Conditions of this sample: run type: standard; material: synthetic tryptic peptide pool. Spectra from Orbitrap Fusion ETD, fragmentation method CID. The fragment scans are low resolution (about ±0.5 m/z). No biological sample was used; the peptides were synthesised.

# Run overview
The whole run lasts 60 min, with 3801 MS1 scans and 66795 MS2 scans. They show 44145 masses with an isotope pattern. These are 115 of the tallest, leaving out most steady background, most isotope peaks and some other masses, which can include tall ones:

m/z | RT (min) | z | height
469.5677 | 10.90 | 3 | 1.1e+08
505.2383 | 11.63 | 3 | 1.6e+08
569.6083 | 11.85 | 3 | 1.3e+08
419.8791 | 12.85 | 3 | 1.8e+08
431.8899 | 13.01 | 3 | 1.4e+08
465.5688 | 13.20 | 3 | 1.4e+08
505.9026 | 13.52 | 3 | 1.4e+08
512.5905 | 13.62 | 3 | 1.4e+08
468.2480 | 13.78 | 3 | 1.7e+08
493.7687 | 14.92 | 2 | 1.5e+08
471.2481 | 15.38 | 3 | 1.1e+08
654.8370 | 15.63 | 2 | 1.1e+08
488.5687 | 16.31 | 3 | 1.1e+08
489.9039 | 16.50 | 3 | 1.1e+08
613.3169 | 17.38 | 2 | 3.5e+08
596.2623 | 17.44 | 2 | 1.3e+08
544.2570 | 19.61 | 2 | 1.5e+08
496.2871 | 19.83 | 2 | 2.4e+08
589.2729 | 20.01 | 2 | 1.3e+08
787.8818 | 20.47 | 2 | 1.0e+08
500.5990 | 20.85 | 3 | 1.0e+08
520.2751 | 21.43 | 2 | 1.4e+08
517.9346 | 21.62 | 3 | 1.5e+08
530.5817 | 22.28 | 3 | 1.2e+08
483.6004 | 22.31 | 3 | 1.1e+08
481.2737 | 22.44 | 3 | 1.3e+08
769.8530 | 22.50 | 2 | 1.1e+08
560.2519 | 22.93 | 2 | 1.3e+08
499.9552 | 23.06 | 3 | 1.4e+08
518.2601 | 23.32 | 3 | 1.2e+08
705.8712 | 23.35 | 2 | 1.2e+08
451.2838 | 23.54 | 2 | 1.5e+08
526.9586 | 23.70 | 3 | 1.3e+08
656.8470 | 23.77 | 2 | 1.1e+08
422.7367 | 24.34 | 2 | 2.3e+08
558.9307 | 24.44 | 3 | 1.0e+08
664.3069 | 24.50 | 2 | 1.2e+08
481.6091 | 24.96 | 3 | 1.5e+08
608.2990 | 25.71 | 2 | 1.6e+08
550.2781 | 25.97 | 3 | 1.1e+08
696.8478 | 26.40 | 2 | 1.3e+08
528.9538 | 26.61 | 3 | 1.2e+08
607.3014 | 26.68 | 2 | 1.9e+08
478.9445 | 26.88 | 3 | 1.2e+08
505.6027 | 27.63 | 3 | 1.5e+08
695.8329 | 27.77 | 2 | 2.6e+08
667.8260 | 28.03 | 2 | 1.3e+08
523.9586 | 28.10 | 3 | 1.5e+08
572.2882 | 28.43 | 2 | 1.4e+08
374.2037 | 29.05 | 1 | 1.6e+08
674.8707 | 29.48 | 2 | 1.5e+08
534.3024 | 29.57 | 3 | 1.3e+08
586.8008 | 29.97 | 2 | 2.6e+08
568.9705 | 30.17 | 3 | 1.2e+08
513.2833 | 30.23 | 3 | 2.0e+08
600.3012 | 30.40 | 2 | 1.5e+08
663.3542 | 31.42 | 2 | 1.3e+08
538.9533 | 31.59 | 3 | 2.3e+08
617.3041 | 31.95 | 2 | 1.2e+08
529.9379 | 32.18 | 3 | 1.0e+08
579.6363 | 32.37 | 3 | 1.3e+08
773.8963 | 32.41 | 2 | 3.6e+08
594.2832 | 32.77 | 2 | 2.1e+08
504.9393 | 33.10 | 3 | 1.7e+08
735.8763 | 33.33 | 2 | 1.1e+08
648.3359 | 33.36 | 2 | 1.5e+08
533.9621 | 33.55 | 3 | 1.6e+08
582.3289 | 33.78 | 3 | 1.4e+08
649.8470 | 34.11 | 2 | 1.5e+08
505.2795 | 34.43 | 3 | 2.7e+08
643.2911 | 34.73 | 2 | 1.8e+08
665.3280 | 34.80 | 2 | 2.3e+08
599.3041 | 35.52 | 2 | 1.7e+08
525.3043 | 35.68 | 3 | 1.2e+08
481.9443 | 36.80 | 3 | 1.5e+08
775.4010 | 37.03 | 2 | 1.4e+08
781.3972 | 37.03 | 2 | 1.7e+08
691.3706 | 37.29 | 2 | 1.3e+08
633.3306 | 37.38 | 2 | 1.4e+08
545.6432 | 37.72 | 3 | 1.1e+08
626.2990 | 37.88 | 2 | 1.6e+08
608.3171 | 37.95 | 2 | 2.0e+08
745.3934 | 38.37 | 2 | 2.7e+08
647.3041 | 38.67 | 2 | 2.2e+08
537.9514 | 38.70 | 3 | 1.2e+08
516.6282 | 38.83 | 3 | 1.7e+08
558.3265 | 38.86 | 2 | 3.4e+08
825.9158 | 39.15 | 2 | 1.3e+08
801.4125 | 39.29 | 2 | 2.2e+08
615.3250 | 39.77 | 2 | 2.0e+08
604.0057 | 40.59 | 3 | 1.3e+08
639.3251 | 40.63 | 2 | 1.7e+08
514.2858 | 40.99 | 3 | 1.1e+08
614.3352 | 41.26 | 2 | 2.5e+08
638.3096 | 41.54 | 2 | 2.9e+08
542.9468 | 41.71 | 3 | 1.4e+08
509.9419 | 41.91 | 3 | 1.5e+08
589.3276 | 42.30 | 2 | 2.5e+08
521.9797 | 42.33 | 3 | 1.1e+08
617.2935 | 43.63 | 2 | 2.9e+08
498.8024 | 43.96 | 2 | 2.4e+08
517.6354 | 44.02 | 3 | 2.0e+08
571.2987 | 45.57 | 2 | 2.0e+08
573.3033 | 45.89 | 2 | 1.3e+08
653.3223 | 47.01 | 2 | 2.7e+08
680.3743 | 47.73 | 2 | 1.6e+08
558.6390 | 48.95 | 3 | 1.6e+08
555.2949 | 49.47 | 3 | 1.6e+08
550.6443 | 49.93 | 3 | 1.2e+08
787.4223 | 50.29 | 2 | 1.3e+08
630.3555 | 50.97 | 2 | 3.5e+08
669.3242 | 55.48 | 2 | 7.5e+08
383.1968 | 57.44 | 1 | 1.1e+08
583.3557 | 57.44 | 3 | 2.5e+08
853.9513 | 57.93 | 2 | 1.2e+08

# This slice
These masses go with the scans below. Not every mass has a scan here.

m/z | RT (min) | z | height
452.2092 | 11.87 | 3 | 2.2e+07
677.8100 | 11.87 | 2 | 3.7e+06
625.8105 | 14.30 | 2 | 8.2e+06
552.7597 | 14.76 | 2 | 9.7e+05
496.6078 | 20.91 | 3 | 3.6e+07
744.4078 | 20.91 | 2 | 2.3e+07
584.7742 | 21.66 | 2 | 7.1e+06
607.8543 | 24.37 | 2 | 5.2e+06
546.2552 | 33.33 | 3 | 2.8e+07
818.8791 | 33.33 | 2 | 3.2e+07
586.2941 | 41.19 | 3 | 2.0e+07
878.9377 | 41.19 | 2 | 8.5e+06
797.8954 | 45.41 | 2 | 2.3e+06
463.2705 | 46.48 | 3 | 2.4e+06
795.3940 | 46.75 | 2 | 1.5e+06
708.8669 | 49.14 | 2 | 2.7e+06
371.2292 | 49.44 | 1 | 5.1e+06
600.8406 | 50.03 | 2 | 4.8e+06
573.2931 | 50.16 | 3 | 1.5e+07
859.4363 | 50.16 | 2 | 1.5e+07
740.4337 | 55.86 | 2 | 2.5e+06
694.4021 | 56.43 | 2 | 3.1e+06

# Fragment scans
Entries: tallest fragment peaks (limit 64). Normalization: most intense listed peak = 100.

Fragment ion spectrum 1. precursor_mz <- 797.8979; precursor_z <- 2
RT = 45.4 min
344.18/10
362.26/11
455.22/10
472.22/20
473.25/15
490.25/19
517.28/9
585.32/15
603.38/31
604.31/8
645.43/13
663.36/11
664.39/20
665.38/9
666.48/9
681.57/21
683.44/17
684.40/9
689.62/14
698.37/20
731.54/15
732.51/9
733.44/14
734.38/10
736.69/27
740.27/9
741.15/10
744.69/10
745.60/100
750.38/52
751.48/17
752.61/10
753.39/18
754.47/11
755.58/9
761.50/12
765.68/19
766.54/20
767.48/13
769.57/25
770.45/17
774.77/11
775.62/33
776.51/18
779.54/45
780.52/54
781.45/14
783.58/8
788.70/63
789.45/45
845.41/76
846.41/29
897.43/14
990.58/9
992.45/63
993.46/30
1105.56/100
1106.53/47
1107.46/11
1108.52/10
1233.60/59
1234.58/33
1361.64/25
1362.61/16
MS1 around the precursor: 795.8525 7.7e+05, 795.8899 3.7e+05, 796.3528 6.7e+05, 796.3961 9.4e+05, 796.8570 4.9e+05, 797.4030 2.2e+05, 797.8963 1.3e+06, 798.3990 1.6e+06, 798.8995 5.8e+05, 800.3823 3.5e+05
Peptide: DPDTRLFFLQQQS
Confidence in the match: secure
Fragment assignments: 344.18 = y3-H2O, 362.26 = y3, 472.22 = y4-H2O, 490.25 = y4, 585.32 = b5 or y5-H2O, 603.38 = y5, 604.31 = y5 13C, 698.37 = b6, 745.60 = b12++, 750.38 = y6, 751.48 = y6 13C, 788.70 = precursor-H2O++, 845.41 = b7, 846.41 = b7 13C, 897.43 = y7, 992.45 = b8, 1105.56 = b9, 1106.53 = b9 13C, 1233.60 = b10, 1234.58 = b10 13C, 1361.64 = b11, 1362.61 = b11 13C

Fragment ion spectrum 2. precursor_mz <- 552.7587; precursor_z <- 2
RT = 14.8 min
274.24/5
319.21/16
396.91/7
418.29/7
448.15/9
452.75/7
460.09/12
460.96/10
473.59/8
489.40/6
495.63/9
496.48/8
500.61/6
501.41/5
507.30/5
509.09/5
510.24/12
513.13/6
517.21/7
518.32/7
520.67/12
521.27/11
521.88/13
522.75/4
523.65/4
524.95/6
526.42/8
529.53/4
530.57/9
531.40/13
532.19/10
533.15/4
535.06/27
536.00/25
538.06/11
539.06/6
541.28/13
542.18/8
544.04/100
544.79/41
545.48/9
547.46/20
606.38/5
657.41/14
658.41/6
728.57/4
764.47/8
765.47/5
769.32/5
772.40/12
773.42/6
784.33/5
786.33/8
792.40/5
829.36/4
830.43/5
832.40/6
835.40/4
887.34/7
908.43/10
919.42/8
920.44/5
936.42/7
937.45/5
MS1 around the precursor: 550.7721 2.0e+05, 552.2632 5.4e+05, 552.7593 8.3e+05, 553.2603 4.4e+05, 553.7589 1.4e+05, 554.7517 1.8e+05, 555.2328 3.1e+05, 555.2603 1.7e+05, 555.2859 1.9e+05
Peptide: NAM[+15.9949]DPAAVGSR
Confidence in the match: secure
Fragment assignments: 319.21 = y3, 418.29 = y4, 448.15 = b4, 489.40 = y5, 517.21 = a5, 544.04 = precursor-H2O++, 657.41 = y7, 658.41 = y7 13C, 769.32 = b8-NH3, 772.40 = y8, 773.42 = y8 13C, 786.33 = b8, 919.42 = y9, 920.44 = y9 13C

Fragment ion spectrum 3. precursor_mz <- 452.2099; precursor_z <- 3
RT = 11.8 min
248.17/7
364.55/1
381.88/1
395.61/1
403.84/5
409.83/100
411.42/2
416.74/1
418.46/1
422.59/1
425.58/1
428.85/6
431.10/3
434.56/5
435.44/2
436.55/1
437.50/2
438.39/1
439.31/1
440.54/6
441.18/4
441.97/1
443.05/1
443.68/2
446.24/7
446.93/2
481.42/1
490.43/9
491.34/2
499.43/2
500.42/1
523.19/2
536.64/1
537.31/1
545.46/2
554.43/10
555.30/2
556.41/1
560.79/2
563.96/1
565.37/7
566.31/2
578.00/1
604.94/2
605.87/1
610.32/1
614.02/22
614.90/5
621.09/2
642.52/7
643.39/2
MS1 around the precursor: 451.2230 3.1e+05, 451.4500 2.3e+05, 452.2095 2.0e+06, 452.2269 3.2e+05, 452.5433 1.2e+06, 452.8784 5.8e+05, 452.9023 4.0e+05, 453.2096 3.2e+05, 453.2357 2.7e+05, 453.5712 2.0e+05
Peptide: AGPGSEKYSDDTK
Confidence in the match: secure
Fragment assignments: 248.17 = y2, 409.83 = y11+++, 499.43 = b6, 554.43 = b11++, 614.02 = y11++, 642.52 = y12++

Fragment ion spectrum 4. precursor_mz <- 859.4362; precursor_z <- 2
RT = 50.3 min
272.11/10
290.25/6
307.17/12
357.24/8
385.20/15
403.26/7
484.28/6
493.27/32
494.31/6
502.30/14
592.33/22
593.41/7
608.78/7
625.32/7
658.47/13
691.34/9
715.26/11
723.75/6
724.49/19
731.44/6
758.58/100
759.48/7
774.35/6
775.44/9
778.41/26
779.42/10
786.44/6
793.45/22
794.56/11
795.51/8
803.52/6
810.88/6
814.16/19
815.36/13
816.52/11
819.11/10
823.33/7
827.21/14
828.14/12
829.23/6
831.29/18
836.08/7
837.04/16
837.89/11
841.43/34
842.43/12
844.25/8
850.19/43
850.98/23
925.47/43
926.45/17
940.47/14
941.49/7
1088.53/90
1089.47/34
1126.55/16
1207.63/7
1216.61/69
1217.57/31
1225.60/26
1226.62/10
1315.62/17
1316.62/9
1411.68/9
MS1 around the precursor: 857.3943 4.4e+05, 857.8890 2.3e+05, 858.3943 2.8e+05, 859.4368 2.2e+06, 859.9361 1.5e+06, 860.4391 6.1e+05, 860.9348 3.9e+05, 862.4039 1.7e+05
Peptide: SDSLVKYFSVVWC[+57.0215]K
Confidence in the match: secure
Fragment assignments: 272.11 = b3-H2O, 307.17 = y2, 385.20 = b4-H2O, 403.26 = b4, 484.28 = b5-H2O, 493.27 = y3, 494.31 = y3 13C, 502.30 = b5, 592.33 = y4, 593.41 = y4 13C, 608.78 = y9++, 658.47 = y10++, 691.34 = y5, 758.58 = y12++, 775.44 = b7-H2O, 778.41 = y6, 779.42 = y6 13C, 786.44 = b13++, 793.45 = b7, 794.56 = b7 13C, 850.19 = precursor-H2O++, 925.47 = y7, 926.45 = y7 13C, 940.47 = b8, 941.49 = b8 13C, 1088.53 = y8, 1089.47 = y8 13C, 1126.55 = b10, 1207.63 = b11-H2O, 1216.61 = y9, 1217.57 = y9 13C, 1225.60 = b11, 1226.62 = b11 13C, 1315.62 = y10, 1316.62 = y10 13C, 1411.68 = b12

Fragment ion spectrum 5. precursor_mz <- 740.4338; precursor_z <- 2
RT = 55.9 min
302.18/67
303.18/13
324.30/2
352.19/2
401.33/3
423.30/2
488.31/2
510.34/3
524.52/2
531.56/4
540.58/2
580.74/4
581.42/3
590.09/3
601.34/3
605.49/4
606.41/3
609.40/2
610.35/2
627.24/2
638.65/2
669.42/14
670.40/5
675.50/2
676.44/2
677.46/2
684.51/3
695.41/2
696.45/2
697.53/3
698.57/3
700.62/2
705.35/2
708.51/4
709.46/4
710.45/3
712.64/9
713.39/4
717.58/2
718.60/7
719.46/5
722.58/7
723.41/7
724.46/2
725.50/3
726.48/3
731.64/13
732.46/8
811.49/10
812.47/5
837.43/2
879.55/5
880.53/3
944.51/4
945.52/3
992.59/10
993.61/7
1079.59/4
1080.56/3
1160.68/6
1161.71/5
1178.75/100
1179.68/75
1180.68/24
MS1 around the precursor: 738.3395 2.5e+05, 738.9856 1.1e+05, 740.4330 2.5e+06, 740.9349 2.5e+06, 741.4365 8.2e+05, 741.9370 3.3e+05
Peptide: LGEKQLPILSVPW
Confidence in the match: secure
Fragment assignments: 302.18 = y2, 401.33 = y3, 488.31 = y4, 601.34 = y5, 669.42 = b6, 670.40 = b6 13C, 731.64 = precursor-H2O++, 811.49 = y7, 812.47 = y7 13C, 879.55 = b8, 880.53 = b8 13C, 992.59 = b9, 993.61 = b9 13C, 1079.59 = b10, 1080.56 = b10 13C, 1160.68 = b11-H2O, 1178.75 = b11, 1179.68 = b11 13C, 1180.68 = y10

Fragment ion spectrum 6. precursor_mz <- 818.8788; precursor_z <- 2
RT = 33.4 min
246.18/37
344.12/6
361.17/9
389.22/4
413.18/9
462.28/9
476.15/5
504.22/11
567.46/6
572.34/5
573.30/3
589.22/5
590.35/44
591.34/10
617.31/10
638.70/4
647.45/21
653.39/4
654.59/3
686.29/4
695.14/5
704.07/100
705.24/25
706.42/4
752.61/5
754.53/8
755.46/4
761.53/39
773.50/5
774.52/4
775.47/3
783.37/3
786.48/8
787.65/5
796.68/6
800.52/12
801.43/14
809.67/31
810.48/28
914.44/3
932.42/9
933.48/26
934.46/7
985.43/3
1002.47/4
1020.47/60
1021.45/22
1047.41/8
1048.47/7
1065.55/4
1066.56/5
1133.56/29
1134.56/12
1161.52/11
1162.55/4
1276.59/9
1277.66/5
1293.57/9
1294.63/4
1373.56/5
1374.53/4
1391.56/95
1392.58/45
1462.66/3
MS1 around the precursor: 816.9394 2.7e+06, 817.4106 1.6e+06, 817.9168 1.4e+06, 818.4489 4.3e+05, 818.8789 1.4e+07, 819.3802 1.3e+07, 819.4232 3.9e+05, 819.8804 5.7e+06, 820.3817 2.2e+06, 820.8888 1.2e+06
Peptide: DDLC[+57.0215]LSDLDKTDAR
Confidence in the match: secure
Fragment assignments: 246.18 = y2, 361.17 = y3, 462.28 = y4, 476.15 = a4, 504.22 = b4, 567.46 = y10++, 572.34 = y5-H2O, 589.22 = a5, 590.35 = y5, 591.34 = y5 13C, 617.31 = b5, 647.45 = y11++, 686.29 = b6-H2O, 704.07 = y12++, 761.53 = y13++, 800.52 = y7-H2O, 801.43 = y7-NH3, 809.67 = precursor-H2O++, 914.44 = b8-H2O, 932.42 = b8, 933.48 = y8, 934.46 = y8 13C, 1002.47 = y9-H2O, 1020.47 = y9, 1021.45 = y9 13C, 1047.41 = b9, 1048.47 = b9 13C, 1133.56 = y10, 1134.56 = y10 13C, 1276.59 = b11, 1277.66 = b11 13C, 1293.57 = y11, 1294.63 = y11 13C, 1373.56 = b12-H2O, 1391.56 = b12, 1392.58 = b12 13C, 1462.66 = b13

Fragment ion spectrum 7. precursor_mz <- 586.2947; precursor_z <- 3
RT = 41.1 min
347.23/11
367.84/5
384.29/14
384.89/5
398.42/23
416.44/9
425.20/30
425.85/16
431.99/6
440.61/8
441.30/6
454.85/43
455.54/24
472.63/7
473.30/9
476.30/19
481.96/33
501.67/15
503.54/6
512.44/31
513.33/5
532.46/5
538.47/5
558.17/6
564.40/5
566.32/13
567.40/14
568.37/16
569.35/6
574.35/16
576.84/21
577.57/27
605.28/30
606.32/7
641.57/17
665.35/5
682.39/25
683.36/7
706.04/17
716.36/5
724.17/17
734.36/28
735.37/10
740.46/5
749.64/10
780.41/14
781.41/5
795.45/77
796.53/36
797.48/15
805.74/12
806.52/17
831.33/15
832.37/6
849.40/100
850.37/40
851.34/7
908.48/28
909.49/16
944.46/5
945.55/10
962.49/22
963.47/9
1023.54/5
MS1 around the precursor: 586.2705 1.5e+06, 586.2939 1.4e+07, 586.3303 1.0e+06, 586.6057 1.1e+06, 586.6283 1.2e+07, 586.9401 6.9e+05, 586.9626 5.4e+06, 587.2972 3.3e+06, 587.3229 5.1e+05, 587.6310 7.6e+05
Peptide: KYFQDLLDEEESLK
Confidence in the match: secure
Fragment assignments: 347.23 = y3, 367.84 = y6++, 398.42 = b6++, 425.20 = y7++, 454.85 = b7++, 476.30 = y4, 481.96 = y8++, 512.44 = b8++, 538.47 = y9++, 567.40 = b4, 576.84 = b9++, 605.28 = y5, 606.32 = y5 13C, 641.57 = b10++, 665.35 = b5-NH3, 682.39 = b5, 683.36 = b5 13C, 706.04 = b11++, 716.36 = y6-H2O, 734.36 = y6, 735.37 = y6 13C, 740.46 = b12-H2O++, 749.64 = b12++, 795.45 = b6, 796.53 = b6 13C, 849.40 = y7, 850.37 = y7 13C, 908.48 = b7, 909.49 = b7 13C, 944.46 = y8-H2O, 962.49 = y8, 963.47 = y8 13C, 1023.54 = b8

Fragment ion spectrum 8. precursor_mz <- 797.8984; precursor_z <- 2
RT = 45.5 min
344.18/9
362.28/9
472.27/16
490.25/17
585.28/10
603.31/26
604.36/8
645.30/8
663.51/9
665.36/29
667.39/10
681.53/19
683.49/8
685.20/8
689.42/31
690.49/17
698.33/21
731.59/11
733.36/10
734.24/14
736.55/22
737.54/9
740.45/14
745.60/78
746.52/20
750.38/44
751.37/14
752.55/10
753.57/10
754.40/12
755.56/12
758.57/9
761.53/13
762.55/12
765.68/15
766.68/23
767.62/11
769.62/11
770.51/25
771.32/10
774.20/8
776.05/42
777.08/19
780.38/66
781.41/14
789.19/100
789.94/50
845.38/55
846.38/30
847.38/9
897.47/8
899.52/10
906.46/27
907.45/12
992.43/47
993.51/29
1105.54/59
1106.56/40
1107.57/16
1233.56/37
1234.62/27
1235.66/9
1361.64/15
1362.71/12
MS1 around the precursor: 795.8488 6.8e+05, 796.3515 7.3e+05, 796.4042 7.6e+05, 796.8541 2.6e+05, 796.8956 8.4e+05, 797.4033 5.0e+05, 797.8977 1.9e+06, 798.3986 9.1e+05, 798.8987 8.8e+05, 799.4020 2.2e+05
The same precursor as scan 1 and at about the same time. The peaks in common include scan 1's b10, b11, b12++, y3, y4, y5, y6 and y7.
Peptide: DPDTRLFFLQQQS
Confidence in the match: secure
Fragment assignments: 344.18 = y3-H2O, 362.28 = y3, 490.25 = y4, 585.28 = b5, 603.31 = y5, 604.36 = y5 13C, 698.33 = b6, 733.36 = y6-NH3, 740.45 = y12++, 745.60 = b12++, 750.38 = y6, 751.37 = y6 13C, 789.19 = precursor-H2O++, 845.38 = b7, 846.38 = b7 13C, 897.47 = y7, 992.43 = b8, 1105.54 = b9, 1106.56 = b9 13C, 1233.56 = b10, 1234.62 = b10 13C, 1361.64 = b11, 1362.71 = b11 13C

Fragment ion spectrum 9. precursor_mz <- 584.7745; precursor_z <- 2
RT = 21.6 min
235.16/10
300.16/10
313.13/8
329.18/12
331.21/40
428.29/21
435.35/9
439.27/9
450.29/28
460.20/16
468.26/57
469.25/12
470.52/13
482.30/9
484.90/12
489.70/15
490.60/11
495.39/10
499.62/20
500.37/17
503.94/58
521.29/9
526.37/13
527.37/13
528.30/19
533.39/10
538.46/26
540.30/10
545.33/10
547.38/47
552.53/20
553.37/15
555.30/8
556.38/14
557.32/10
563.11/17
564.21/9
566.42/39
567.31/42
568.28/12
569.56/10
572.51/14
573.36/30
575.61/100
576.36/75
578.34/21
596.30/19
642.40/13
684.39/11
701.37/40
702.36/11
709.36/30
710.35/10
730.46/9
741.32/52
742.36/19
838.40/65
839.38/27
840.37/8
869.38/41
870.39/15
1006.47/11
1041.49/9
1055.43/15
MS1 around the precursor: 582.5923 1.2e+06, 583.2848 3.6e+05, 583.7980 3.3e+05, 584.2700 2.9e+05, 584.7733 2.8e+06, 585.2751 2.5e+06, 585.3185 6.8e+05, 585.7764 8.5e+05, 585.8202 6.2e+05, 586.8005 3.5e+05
Peptide: LGEC[+57.0215]LQHPASG
Confidence in the match: secure
Fragment assignments: 300.16 = b3, 313.13 = y4-H2O, 331.21 = y4, 435.35 = y8++, 460.20 = b4, 468.26 = y5, 469.25 = y5 13C, 503.94 = b9++, 528.30 = y10++, 545.33 = a5, 547.38 = b10++, 555.30 = b5-H2O, 573.36 = b5, 575.61 = precursor-H2O++, 578.34 = y6-H2O, 596.30 = y6, 684.39 = b6-NH3, 701.37 = b6, 702.36 = b6 13C, 709.36 = y7, 710.35 = y7 13C, 838.40 = b7, 839.38 = b7 13C, 869.38 = y8, 870.39 = y8 13C, 1006.47 = b9, 1055.43 = y10

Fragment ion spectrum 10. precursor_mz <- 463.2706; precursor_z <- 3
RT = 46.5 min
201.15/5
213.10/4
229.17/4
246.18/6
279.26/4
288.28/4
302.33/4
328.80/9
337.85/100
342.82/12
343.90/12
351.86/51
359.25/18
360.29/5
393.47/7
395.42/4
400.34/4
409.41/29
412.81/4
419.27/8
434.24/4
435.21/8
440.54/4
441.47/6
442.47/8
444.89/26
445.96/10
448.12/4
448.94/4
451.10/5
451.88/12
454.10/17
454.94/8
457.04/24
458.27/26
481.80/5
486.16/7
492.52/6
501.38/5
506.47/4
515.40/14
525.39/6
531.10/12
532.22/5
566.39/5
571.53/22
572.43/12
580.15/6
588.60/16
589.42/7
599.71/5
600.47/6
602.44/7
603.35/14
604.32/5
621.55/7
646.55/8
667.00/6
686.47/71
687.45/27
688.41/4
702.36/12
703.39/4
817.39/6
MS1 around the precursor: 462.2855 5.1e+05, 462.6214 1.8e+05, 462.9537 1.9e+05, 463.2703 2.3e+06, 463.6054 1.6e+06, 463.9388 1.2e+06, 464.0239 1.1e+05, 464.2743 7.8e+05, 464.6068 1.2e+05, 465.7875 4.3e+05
Peptide: SPRDFVDLVLVK
Confidence in the match: secure
Fragment assignments: 246.18 = y2, 342.82 = b6-H2O++, 343.90 = y6++, 351.86 = b6++, 359.25 = y3, 360.29 = y3 13C, 393.47 = y7++, 409.41 = b7++, 458.27 = y4, 515.40 = b9++ or y9-H2O++, 571.53 = y5, 602.44 = y10++, 603.35 = b5, 604.32 = b5 13C, 686.47 = y6, 687.45 = y6 13C, 702.36 = b6, 703.39 = b6 13C, 817.39 = b7

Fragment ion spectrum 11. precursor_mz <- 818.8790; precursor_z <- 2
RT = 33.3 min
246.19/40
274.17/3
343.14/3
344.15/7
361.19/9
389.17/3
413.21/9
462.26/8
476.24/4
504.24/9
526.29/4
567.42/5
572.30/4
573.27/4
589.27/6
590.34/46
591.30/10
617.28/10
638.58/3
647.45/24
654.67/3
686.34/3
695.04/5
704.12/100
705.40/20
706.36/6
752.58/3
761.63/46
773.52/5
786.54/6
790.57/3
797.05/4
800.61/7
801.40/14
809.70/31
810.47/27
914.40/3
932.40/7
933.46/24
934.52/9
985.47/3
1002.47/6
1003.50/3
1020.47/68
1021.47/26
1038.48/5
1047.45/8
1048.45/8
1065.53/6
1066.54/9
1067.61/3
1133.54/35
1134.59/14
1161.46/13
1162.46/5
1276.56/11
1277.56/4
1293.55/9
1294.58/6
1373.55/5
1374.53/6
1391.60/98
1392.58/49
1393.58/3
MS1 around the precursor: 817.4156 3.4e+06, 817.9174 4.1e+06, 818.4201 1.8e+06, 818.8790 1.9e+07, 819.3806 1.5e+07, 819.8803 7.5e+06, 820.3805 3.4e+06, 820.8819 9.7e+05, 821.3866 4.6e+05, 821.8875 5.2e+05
Same precursor as scan 6 and at about the same time. The peaks in common include scan 6's y5, y8, y9, y10, y10++, y11, y11++ and y13++.
Peptide: DDLC[+57.0215]LSDLDKTDAR
Confidence in the match: secure
Fragment assignments: 246.19 = y2, 343.14 = y3-H2O, 361.19 = y3, 462.26 = y4, 476.24 = a4, 504.24 = b4, 567.42 = y10++, 572.30 = y5-H2O, 573.27 = y5-NH3, 589.27 = a5, 590.34 = y5, 591.30 = y5 13C, 617.28 = b5, 647.45 = y11++, 686.34 = b6-H2O, 704.12 = y12++ or b6, 705.40 = y6, 706.36 = y6 13C, 761.63 = y13++, 801.40 = y7-NH3 or b7-H2O, 809.70 = precursor-H2O++, 914.40 = b8-H2O, 932.40 = b8, 933.46 = y8, 934.52 = y8 13C, 1002.47 = y9-H2O, 1020.47 = y9, 1021.47 = y9 13C, 1047.45 = b9, 1133.54 = y10, 1134.59 = y10 13C, 1276.56 = b11, 1277.56 = b11 13C, 1293.55 = y11, 1294.58 = y11 13C, 1373.55 = b12-H2O, 1374.53 = b12-NH3, 1391.60 = b12, 1392.58 = b12 13C

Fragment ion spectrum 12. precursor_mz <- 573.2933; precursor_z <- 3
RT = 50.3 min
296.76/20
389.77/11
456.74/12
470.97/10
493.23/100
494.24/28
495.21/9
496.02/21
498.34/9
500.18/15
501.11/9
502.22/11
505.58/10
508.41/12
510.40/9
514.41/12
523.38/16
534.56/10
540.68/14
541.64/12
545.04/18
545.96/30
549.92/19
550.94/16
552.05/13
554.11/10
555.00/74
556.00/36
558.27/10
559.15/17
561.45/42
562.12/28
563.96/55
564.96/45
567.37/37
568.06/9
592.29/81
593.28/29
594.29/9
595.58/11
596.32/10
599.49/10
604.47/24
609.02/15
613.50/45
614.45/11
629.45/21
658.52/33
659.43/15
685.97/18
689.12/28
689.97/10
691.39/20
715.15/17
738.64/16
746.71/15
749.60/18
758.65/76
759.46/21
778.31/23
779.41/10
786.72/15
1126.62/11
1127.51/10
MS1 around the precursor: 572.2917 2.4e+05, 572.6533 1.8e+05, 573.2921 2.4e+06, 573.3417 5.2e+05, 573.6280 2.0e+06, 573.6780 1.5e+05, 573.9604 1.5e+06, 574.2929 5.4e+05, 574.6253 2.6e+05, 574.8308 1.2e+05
Same neutral mass as scan 4, in a different charge state and at about the same time. Recurring here: scan 4's b13++, y3, y4, y5, y6, y9++, y10++ and y12++.
Peptide: SDSLVKYFSVVWC[+57.0215]K
Confidence in the match: secure
Fragment assignments: 296.76 = y4++, 470.97 = b8++, 493.23 = y3, 494.24 = y3 13C, 502.22 = b5, 514.41 = b9++, 545.04 = y8++, 555.00 = b10-H2O++, 563.96 = b10++, 567.37 = precursor-H2O+++, 592.29 = y4, 593.28 = y4 13C, 609.02 = y9++, 613.50 = b11++, 658.52 = y10++, 691.39 = y5, 715.15 = y11++, 758.65 = y12++, 778.31 = y6, 779.41 = y6 13C, 786.72 = b13++, 1126.62 = b10

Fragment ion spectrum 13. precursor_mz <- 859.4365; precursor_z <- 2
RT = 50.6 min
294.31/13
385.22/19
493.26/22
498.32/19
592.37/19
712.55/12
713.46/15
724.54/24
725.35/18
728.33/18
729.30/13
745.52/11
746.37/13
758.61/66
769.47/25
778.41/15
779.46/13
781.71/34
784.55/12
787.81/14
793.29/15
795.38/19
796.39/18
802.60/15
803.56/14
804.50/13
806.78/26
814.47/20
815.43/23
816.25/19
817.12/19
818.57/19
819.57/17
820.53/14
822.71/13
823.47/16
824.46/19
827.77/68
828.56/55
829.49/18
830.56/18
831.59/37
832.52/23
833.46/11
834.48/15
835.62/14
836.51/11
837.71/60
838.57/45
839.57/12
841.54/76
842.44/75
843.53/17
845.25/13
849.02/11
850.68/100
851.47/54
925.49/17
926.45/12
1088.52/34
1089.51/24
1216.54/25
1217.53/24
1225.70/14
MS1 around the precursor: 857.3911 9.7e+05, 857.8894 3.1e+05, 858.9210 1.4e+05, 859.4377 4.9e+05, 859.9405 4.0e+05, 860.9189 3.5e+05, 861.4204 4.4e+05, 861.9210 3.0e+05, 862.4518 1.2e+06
The same neutral mass as scan 12, in a different charge state and at about the same time. The peaks in common include that scan's y3, y4, y6 and y12++.
Peptide: SDSLVKYFSVVWC[+57.0215]K
Confidence in the match: secure
Fragment assignments: 385.22 = b4-H2O, 493.26 = y3, 592.37 = y4, 758.61 = y12++, 778.41 = y6, 793.29 = b7, 850.68 = precursor-H2O++, 925.49 = y7, 926.45 = y7 13C, 1088.52 = y8, 1089.51 = y8 13C, 1216.54 = y9, 1217.53 = y9 13C, 1225.70 = b11

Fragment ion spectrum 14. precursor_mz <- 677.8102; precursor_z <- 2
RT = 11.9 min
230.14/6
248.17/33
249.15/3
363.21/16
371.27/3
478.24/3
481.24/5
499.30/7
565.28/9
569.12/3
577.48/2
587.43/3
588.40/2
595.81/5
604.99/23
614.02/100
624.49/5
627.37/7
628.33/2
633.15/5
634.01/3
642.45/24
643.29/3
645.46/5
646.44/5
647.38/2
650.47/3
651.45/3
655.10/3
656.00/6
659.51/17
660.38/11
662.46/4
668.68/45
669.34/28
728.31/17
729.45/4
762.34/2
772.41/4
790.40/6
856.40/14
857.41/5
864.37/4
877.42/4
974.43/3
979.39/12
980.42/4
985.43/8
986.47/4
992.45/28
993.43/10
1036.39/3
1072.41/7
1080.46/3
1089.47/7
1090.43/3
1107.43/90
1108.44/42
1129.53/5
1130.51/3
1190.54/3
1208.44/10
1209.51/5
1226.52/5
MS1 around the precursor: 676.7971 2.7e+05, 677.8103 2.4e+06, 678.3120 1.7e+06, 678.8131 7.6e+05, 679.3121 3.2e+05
The same neutral mass as scan 3, at another charge and at about the same time. Shared peaks include scan 3's b6, y2, y11++ and y12++.
Peptide: AGPGSEKYSDDTK
Confidence in the match: secure
Fragment assignments: 230.14 = y2-H2O, 248.17 = y2, 363.21 = y3, 478.24 = y4, 481.24 = b6-H2O, 499.30 = b6, 565.28 = y5, 604.99 = b12++ or y11-H2O++, 614.02 = y11++, 627.37 = b7, 628.33 = b7 13C, 642.45 = y12++, 668.68 = precursor-H2O++, 728.31 = y6, 729.45 = y6 13C, 762.34 = a8, 772.41 = b8-H2O, 790.40 = b8, 856.40 = y7, 857.41 = y7 13C, 877.42 = b9, 974.43 = b10-H2O, 985.43 = y8, 986.47 = y8 13C, 992.45 = b10, 993.43 = b10 13C, 1072.41 = y9, 1089.47 = b11-H2O, 1107.43 = b11, 1108.44 = b11 13C, 1129.53 = y10, 1130.51 = y10 13C, 1190.54 = b12-H2O, 1208.44 = b12, 1226.52 = y11

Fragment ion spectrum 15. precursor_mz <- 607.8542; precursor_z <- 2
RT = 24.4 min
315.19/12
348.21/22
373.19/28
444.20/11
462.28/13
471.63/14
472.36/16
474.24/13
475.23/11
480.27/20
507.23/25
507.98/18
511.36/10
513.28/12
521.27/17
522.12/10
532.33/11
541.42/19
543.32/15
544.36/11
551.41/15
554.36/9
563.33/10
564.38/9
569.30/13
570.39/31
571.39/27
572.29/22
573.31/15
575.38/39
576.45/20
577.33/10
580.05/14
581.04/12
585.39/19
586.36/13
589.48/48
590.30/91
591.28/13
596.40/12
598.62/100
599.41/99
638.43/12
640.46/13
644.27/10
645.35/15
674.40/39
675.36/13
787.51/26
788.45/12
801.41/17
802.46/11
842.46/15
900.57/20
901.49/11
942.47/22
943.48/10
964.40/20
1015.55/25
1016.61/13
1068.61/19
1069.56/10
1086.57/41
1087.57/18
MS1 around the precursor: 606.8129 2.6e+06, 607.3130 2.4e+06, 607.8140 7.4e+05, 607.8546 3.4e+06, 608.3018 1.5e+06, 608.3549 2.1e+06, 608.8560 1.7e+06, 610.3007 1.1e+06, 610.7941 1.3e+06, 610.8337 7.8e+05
Peptide: KADLIVTTPEK
Confidence in the match: secure
Fragment assignments: 315.19 = b3, 373.19 = y3, 474.24 = y4, 541.42 = b5, 575.38 = y5, 576.45 = y5 13C, 598.62 = precursor-H2O++, 640.46 = b6, 674.40 = y6, 675.36 = y6 13C, 787.51 = y7, 788.45 = y7 13C, 842.46 = b8, 900.57 = y8, 901.49 = y8 13C, 1015.55 = y9, 1016.61 = y9 13C, 1068.61 = b10, 1086.57 = y10, 1087.57 = y10 13C

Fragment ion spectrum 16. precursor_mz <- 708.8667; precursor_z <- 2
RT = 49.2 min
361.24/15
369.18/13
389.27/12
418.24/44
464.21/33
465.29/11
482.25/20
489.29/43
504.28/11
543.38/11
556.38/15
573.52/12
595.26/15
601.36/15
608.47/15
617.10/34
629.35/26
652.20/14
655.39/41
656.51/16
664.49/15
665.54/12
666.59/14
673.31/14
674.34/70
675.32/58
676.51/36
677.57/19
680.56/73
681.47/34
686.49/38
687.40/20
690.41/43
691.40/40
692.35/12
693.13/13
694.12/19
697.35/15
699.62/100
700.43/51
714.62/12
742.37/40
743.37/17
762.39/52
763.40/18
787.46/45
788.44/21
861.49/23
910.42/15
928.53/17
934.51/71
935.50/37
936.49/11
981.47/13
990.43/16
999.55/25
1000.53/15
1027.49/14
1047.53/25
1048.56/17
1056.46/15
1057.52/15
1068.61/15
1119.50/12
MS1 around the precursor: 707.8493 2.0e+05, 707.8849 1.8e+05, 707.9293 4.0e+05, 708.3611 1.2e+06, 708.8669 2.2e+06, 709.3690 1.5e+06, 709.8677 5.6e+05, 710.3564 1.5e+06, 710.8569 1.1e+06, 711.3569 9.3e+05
Peptide: ALLEEVSWAGWR
Confidence in the match: secure
Fragment assignments: 361.24 = y2, 418.24 = y3, 489.29 = y4, 556.38 = b5, 617.10 = y10++, 655.39 = b6, 656.51 = b6 13C, 699.62 = precursor-H2O++, 742.37 = b7, 743.37 = b7 13C, 762.39 = y6, 763.40 = y6 13C, 861.49 = y7, 910.42 = b8-H2O, 928.53 = b8, 981.47 = b9-H2O, 990.43 = y8, 999.55 = b9, 1000.53 = b9 13C, 1119.50 = y9

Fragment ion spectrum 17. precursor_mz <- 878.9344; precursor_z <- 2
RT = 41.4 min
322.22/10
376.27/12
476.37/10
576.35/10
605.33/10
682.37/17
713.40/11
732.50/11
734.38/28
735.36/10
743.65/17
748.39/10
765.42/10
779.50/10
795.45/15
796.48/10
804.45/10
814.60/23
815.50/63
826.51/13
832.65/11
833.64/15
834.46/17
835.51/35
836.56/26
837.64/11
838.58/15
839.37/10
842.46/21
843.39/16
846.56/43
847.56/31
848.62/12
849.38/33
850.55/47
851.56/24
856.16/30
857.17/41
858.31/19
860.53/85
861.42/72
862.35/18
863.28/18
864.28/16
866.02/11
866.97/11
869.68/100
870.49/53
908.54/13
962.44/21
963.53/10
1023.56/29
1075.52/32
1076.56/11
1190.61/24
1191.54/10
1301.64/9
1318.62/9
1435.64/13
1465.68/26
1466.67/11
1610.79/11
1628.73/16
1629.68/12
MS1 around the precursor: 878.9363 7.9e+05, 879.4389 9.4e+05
Same neutral mass as scan 7, in a different charge state and at about the same time. The peaks in common include that scan's b6, b7, b8, y4, y5, y6, y7 and y8.
Peptide: KYFQDLLDEEESLK
Confidence in the match: secure
Fragment assignments: 476.37 = y4, 605.33 = y5, 682.37 = b5, 734.38 = y6, 735.36 = y6 13C, 795.45 = b6, 849.38 = y7, 869.68 = precursor-H2O++, 908.54 = b7, 962.44 = y8, 963.53 = y8 13C, 1023.56 = b8, 1075.52 = y9, 1076.56 = y9 13C, 1190.61 = y10, 1191.54 = y10 13C, 1301.64 = y11-NH3, 1318.62 = y11, 1465.68 = y12, 1466.67 = y12 13C, 1610.79 = b13, 1628.73 = y13, 1629.68 = y13 13C

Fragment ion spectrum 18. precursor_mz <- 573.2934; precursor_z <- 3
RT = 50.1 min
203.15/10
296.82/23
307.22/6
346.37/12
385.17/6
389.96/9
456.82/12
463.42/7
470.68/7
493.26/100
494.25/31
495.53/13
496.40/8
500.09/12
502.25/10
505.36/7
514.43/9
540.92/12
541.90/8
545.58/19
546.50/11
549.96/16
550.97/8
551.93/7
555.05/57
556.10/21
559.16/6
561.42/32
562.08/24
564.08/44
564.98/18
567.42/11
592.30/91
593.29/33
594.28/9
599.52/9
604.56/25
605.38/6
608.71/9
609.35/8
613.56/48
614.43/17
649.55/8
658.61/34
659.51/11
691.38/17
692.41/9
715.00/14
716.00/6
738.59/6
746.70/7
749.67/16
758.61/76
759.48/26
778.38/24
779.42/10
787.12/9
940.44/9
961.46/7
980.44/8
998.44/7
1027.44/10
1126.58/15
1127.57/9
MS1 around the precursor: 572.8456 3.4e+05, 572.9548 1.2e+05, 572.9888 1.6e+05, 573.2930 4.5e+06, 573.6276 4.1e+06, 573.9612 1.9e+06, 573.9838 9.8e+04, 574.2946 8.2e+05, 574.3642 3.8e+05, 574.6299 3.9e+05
Same neutral mass as scan 13, in a different charge state. The peaks in common include scan 13's y3, y4, y6 and y12++.
Peptide: SDSLVKYFSVVWC[+57.0215]K
Confidence in the match: secure
Fragment assignments: 203.15 = b2, 296.82 = y4++, 307.22 = y2, 346.37 = y5++, 385.17 = b4-H2O, 389.96 = y6++, 463.42 = y7++, 470.68 = b8++, 493.26 = y3, 494.25 = y3 13C, 502.25 = b5, 505.36 = b9-H2O++, 514.43 = b9++, 555.05 = b10-H2O++, 564.08 = b10++, 567.42 = precursor-H2O+++, 592.30 = y4, 593.29 = y4 13C, 604.56 = b11-H2O++, 608.71 = y9++, 613.56 = b11++, 649.55 = y10-H2O++, 658.61 = y10++, 691.38 = y5, 692.41 = y5 13C, 715.00 = y11++, 758.61 = y12++, 778.38 = y6, 779.42 = y6 13C, 940.44 = b8, 1027.44 = b9, 1126.58 = b10, 1127.57 = b10 13C

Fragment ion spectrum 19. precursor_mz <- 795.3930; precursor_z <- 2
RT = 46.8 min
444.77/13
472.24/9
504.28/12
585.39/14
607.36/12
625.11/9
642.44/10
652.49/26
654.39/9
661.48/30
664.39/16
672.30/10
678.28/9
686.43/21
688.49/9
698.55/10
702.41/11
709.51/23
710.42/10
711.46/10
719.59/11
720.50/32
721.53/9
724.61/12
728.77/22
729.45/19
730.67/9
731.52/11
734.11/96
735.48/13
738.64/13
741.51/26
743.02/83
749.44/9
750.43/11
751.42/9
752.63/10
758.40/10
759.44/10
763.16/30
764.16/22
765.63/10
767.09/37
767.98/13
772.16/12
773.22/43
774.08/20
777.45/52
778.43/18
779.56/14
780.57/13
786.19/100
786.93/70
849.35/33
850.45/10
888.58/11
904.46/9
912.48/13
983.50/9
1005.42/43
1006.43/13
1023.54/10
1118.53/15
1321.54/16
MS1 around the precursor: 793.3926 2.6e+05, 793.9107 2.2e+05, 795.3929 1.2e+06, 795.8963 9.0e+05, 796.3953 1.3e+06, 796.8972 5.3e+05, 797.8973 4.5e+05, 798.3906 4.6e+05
Peptide: TAWILGVYC[+57.0215]RTYS
Confidence in the match: secure
Fragment assignments: 472.24 = b4, 585.39 = b5, 642.44 = b6, 686.43 = y5, 709.51 = y11++, 741.51 = b7, 743.02 = b12++, 786.19 = precursor-H2O++, 849.35 = y6, 850.45 = y6 13C, 904.46 = b8, 1005.42 = y8, 1006.43 = y8 13C, 1118.53 = y9

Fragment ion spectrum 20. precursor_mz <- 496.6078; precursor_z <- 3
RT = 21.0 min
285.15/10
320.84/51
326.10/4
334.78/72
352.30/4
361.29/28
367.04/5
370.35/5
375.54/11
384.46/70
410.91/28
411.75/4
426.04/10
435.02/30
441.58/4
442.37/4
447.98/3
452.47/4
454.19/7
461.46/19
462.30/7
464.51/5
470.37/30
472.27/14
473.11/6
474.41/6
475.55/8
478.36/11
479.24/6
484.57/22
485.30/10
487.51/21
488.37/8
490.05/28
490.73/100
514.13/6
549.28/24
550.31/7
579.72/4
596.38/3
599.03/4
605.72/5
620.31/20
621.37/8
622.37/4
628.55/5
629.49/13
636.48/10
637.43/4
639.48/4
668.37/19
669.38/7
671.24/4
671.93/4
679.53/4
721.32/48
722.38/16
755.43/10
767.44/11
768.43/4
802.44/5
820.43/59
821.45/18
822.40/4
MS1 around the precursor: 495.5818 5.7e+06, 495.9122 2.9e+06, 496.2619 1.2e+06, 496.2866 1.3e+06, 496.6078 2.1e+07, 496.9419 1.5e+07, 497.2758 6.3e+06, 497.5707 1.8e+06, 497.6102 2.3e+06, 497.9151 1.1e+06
Peptide: KQSQPVVTASDISK
Confidence in the match: secure
Fragment assignments: 285.15 = b5++, 334.78 = b6++, 361.29 = y7++, 384.46 = b7++, 410.91 = y8++, 435.02 = b8++, 454.19 = b4-H2O, 461.46 = b9-H2O++, 470.37 = b9++, 472.27 = b4, 473.11 = b4 13C, 490.73 = precursor-H2O+++, 549.28 = y5, 550.31 = y5 13C, 620.31 = y6, 621.37 = y6 13C, 668.37 = b6, 669.38 = b6 13C, 721.32 = y7, 722.38 = y7 13C, 767.44 = b7, 768.43 = b7 13C, 820.43 = y8, 821.45 = y8 13C

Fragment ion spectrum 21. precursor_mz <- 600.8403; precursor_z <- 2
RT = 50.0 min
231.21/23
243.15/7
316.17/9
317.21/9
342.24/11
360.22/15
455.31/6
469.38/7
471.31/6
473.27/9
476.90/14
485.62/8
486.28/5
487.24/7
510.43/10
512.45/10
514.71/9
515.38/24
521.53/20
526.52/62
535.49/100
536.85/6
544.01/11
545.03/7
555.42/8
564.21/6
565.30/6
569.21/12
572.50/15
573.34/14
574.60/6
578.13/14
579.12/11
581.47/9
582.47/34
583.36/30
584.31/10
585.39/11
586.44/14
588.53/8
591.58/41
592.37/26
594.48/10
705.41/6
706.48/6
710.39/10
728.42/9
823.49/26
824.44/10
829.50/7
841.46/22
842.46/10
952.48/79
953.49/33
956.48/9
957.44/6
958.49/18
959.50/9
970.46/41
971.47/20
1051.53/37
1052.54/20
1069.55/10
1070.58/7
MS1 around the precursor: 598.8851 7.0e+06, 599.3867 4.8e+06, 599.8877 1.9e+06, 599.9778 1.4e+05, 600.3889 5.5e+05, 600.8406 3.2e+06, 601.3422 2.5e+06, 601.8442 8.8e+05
Peptide: EIEDKILEVL
Confidence in the match: secure
Fragment assignments: 231.21 = y2, 243.15 = b2, 342.24 = y3-H2O, 360.22 = y3, 455.31 = y4-H2O, 473.27 = y4, 487.24 = b4, 535.49 = b9++, 586.44 = y5, 591.58 = precursor-H2O++, 710.39 = b6-H2O, 728.42 = b6, 823.49 = b7-H2O, 829.50 = y7, 841.46 = b7, 842.46 = b7 13C, 952.48 = b8-H2O, 953.49 = b8-H2O 13C, 958.49 = y8, 959.50 = y8 13C, 970.46 = b8, 971.47 = b8 13C, 1051.53 = b9-H2O, 1069.55 = b9, 1070.58 = b9 13C

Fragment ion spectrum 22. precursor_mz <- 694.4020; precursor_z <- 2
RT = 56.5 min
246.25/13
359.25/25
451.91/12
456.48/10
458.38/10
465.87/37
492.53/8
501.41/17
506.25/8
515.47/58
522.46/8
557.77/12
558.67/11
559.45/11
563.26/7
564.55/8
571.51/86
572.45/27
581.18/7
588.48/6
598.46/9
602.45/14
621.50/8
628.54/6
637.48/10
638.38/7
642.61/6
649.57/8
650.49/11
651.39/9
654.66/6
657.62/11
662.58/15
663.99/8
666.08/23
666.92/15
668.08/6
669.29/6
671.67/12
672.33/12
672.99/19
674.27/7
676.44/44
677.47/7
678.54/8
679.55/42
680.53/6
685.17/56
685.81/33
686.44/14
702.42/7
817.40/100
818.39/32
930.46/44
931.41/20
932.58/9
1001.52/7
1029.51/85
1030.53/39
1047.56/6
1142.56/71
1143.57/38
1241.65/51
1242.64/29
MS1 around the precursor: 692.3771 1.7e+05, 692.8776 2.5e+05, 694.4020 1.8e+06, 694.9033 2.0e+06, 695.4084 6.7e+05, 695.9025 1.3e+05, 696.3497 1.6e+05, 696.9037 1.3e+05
The same neutral mass as scan 10, in a different charge state, but 10 min later. Recurring here: that scan's b6, b7, y2, y3, y4, y5, y6 and y10++.
Peptide: SPRDFVDLVLVK
Confidence in the match: secure
Fragment assignments: 246.25 = y2, 359.25 = y3, 458.38 = y4, 465.87 = b8++, 515.47 = b9++ or y9-H2O++, 571.51 = y5, 572.45 = y5 13C, 602.45 = y10++, 621.50 = b11++, 674.27 = a6, 685.17 = precursor-H2O++, 686.44 = y6, 702.42 = b6, 817.40 = b7, 818.39 = b7 13C, 930.46 = b8, 931.41 = b8 13C, 932.58 = y8, 1001.52 = a9, 1029.51 = b9, 1030.53 = b9 13C, 1047.56 = y9, 1142.56 = b10, 1143.57 = b10 13C, 1241.65 = b11, 1242.64 = b11 13C

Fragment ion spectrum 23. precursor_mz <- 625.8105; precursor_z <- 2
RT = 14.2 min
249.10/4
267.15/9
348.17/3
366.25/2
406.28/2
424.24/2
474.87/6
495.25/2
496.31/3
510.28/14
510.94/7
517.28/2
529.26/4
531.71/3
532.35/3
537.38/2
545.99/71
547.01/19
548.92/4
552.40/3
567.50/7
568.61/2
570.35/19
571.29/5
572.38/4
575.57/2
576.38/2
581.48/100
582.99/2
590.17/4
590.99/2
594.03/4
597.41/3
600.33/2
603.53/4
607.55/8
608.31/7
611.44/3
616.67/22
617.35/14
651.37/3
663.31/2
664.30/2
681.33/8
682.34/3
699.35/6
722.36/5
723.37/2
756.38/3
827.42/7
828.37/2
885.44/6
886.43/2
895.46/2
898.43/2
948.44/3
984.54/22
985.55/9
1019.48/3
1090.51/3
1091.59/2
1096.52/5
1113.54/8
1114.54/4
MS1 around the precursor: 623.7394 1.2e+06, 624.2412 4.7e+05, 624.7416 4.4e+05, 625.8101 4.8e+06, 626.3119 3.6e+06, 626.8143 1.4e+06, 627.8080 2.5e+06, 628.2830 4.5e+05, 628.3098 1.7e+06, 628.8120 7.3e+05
Peptide: HEVERAPEAAAA
Confidence in the match: secure
Fragment assignments: 249.10 = b2-H2O, 267.15 = b2, 348.17 = b3-H2O, 366.25 = b3, 495.25 = b4, 510.28 = b9++, 529.26 = y6, 545.99 = b10++, 581.48 = b11++, 616.67 = precursor-H2O++, 651.37 = b5, 722.36 = b6, 723.37 = b6 13C, 756.38 = y8, 885.44 = y9, 886.43 = y9 13C, 948.44 = b8, 984.54 = y10, 985.55 = y10 13C, 1019.48 = b9, 1090.51 = b10, 1091.59 = b10 13C, 1096.52 = y11-NH3, 1113.54 = y11, 1114.54 = y11 13C

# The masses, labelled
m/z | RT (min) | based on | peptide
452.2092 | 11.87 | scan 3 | AGPGSEKYSDDTK
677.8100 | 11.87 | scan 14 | AGPGSEKYSDDTK
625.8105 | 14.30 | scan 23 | HEVERAPEAAAA
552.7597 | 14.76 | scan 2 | NAM[+15.9949]DPAAVGSR
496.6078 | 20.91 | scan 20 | KQSQPVVTASDISK
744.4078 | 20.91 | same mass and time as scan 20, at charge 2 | KQSQPVVTASDISK
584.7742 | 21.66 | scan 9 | LGEC[+57.0215]LQHPASG
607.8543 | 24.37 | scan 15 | KADLIVTTPEK
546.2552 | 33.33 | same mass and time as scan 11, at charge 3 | DDLC[+57.0215]LSDLDKTDAR
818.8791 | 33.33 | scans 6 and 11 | DDLC[+57.0215]LSDLDKTDAR
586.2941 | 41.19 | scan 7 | KYFQDLLDEEESLK
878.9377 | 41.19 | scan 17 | KYFQDLLDEEESLK
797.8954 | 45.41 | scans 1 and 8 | DPDTRLFFLQQQS
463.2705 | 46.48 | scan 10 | SPRDFVDLVLVK
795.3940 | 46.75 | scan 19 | TAWILGVYC[+57.0215]RTYS
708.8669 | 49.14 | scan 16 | ALLEEVSWAGWR
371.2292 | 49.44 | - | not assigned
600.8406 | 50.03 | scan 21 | EIEDKILEVL
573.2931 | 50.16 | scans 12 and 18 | SDSLVKYFSVVWC[+57.0215]K
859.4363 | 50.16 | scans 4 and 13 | SDSLVKYFSVVWC[+57.0215]K
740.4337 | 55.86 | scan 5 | LGEKQLPILSVPW
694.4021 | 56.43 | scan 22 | SPRDFVDLVLVK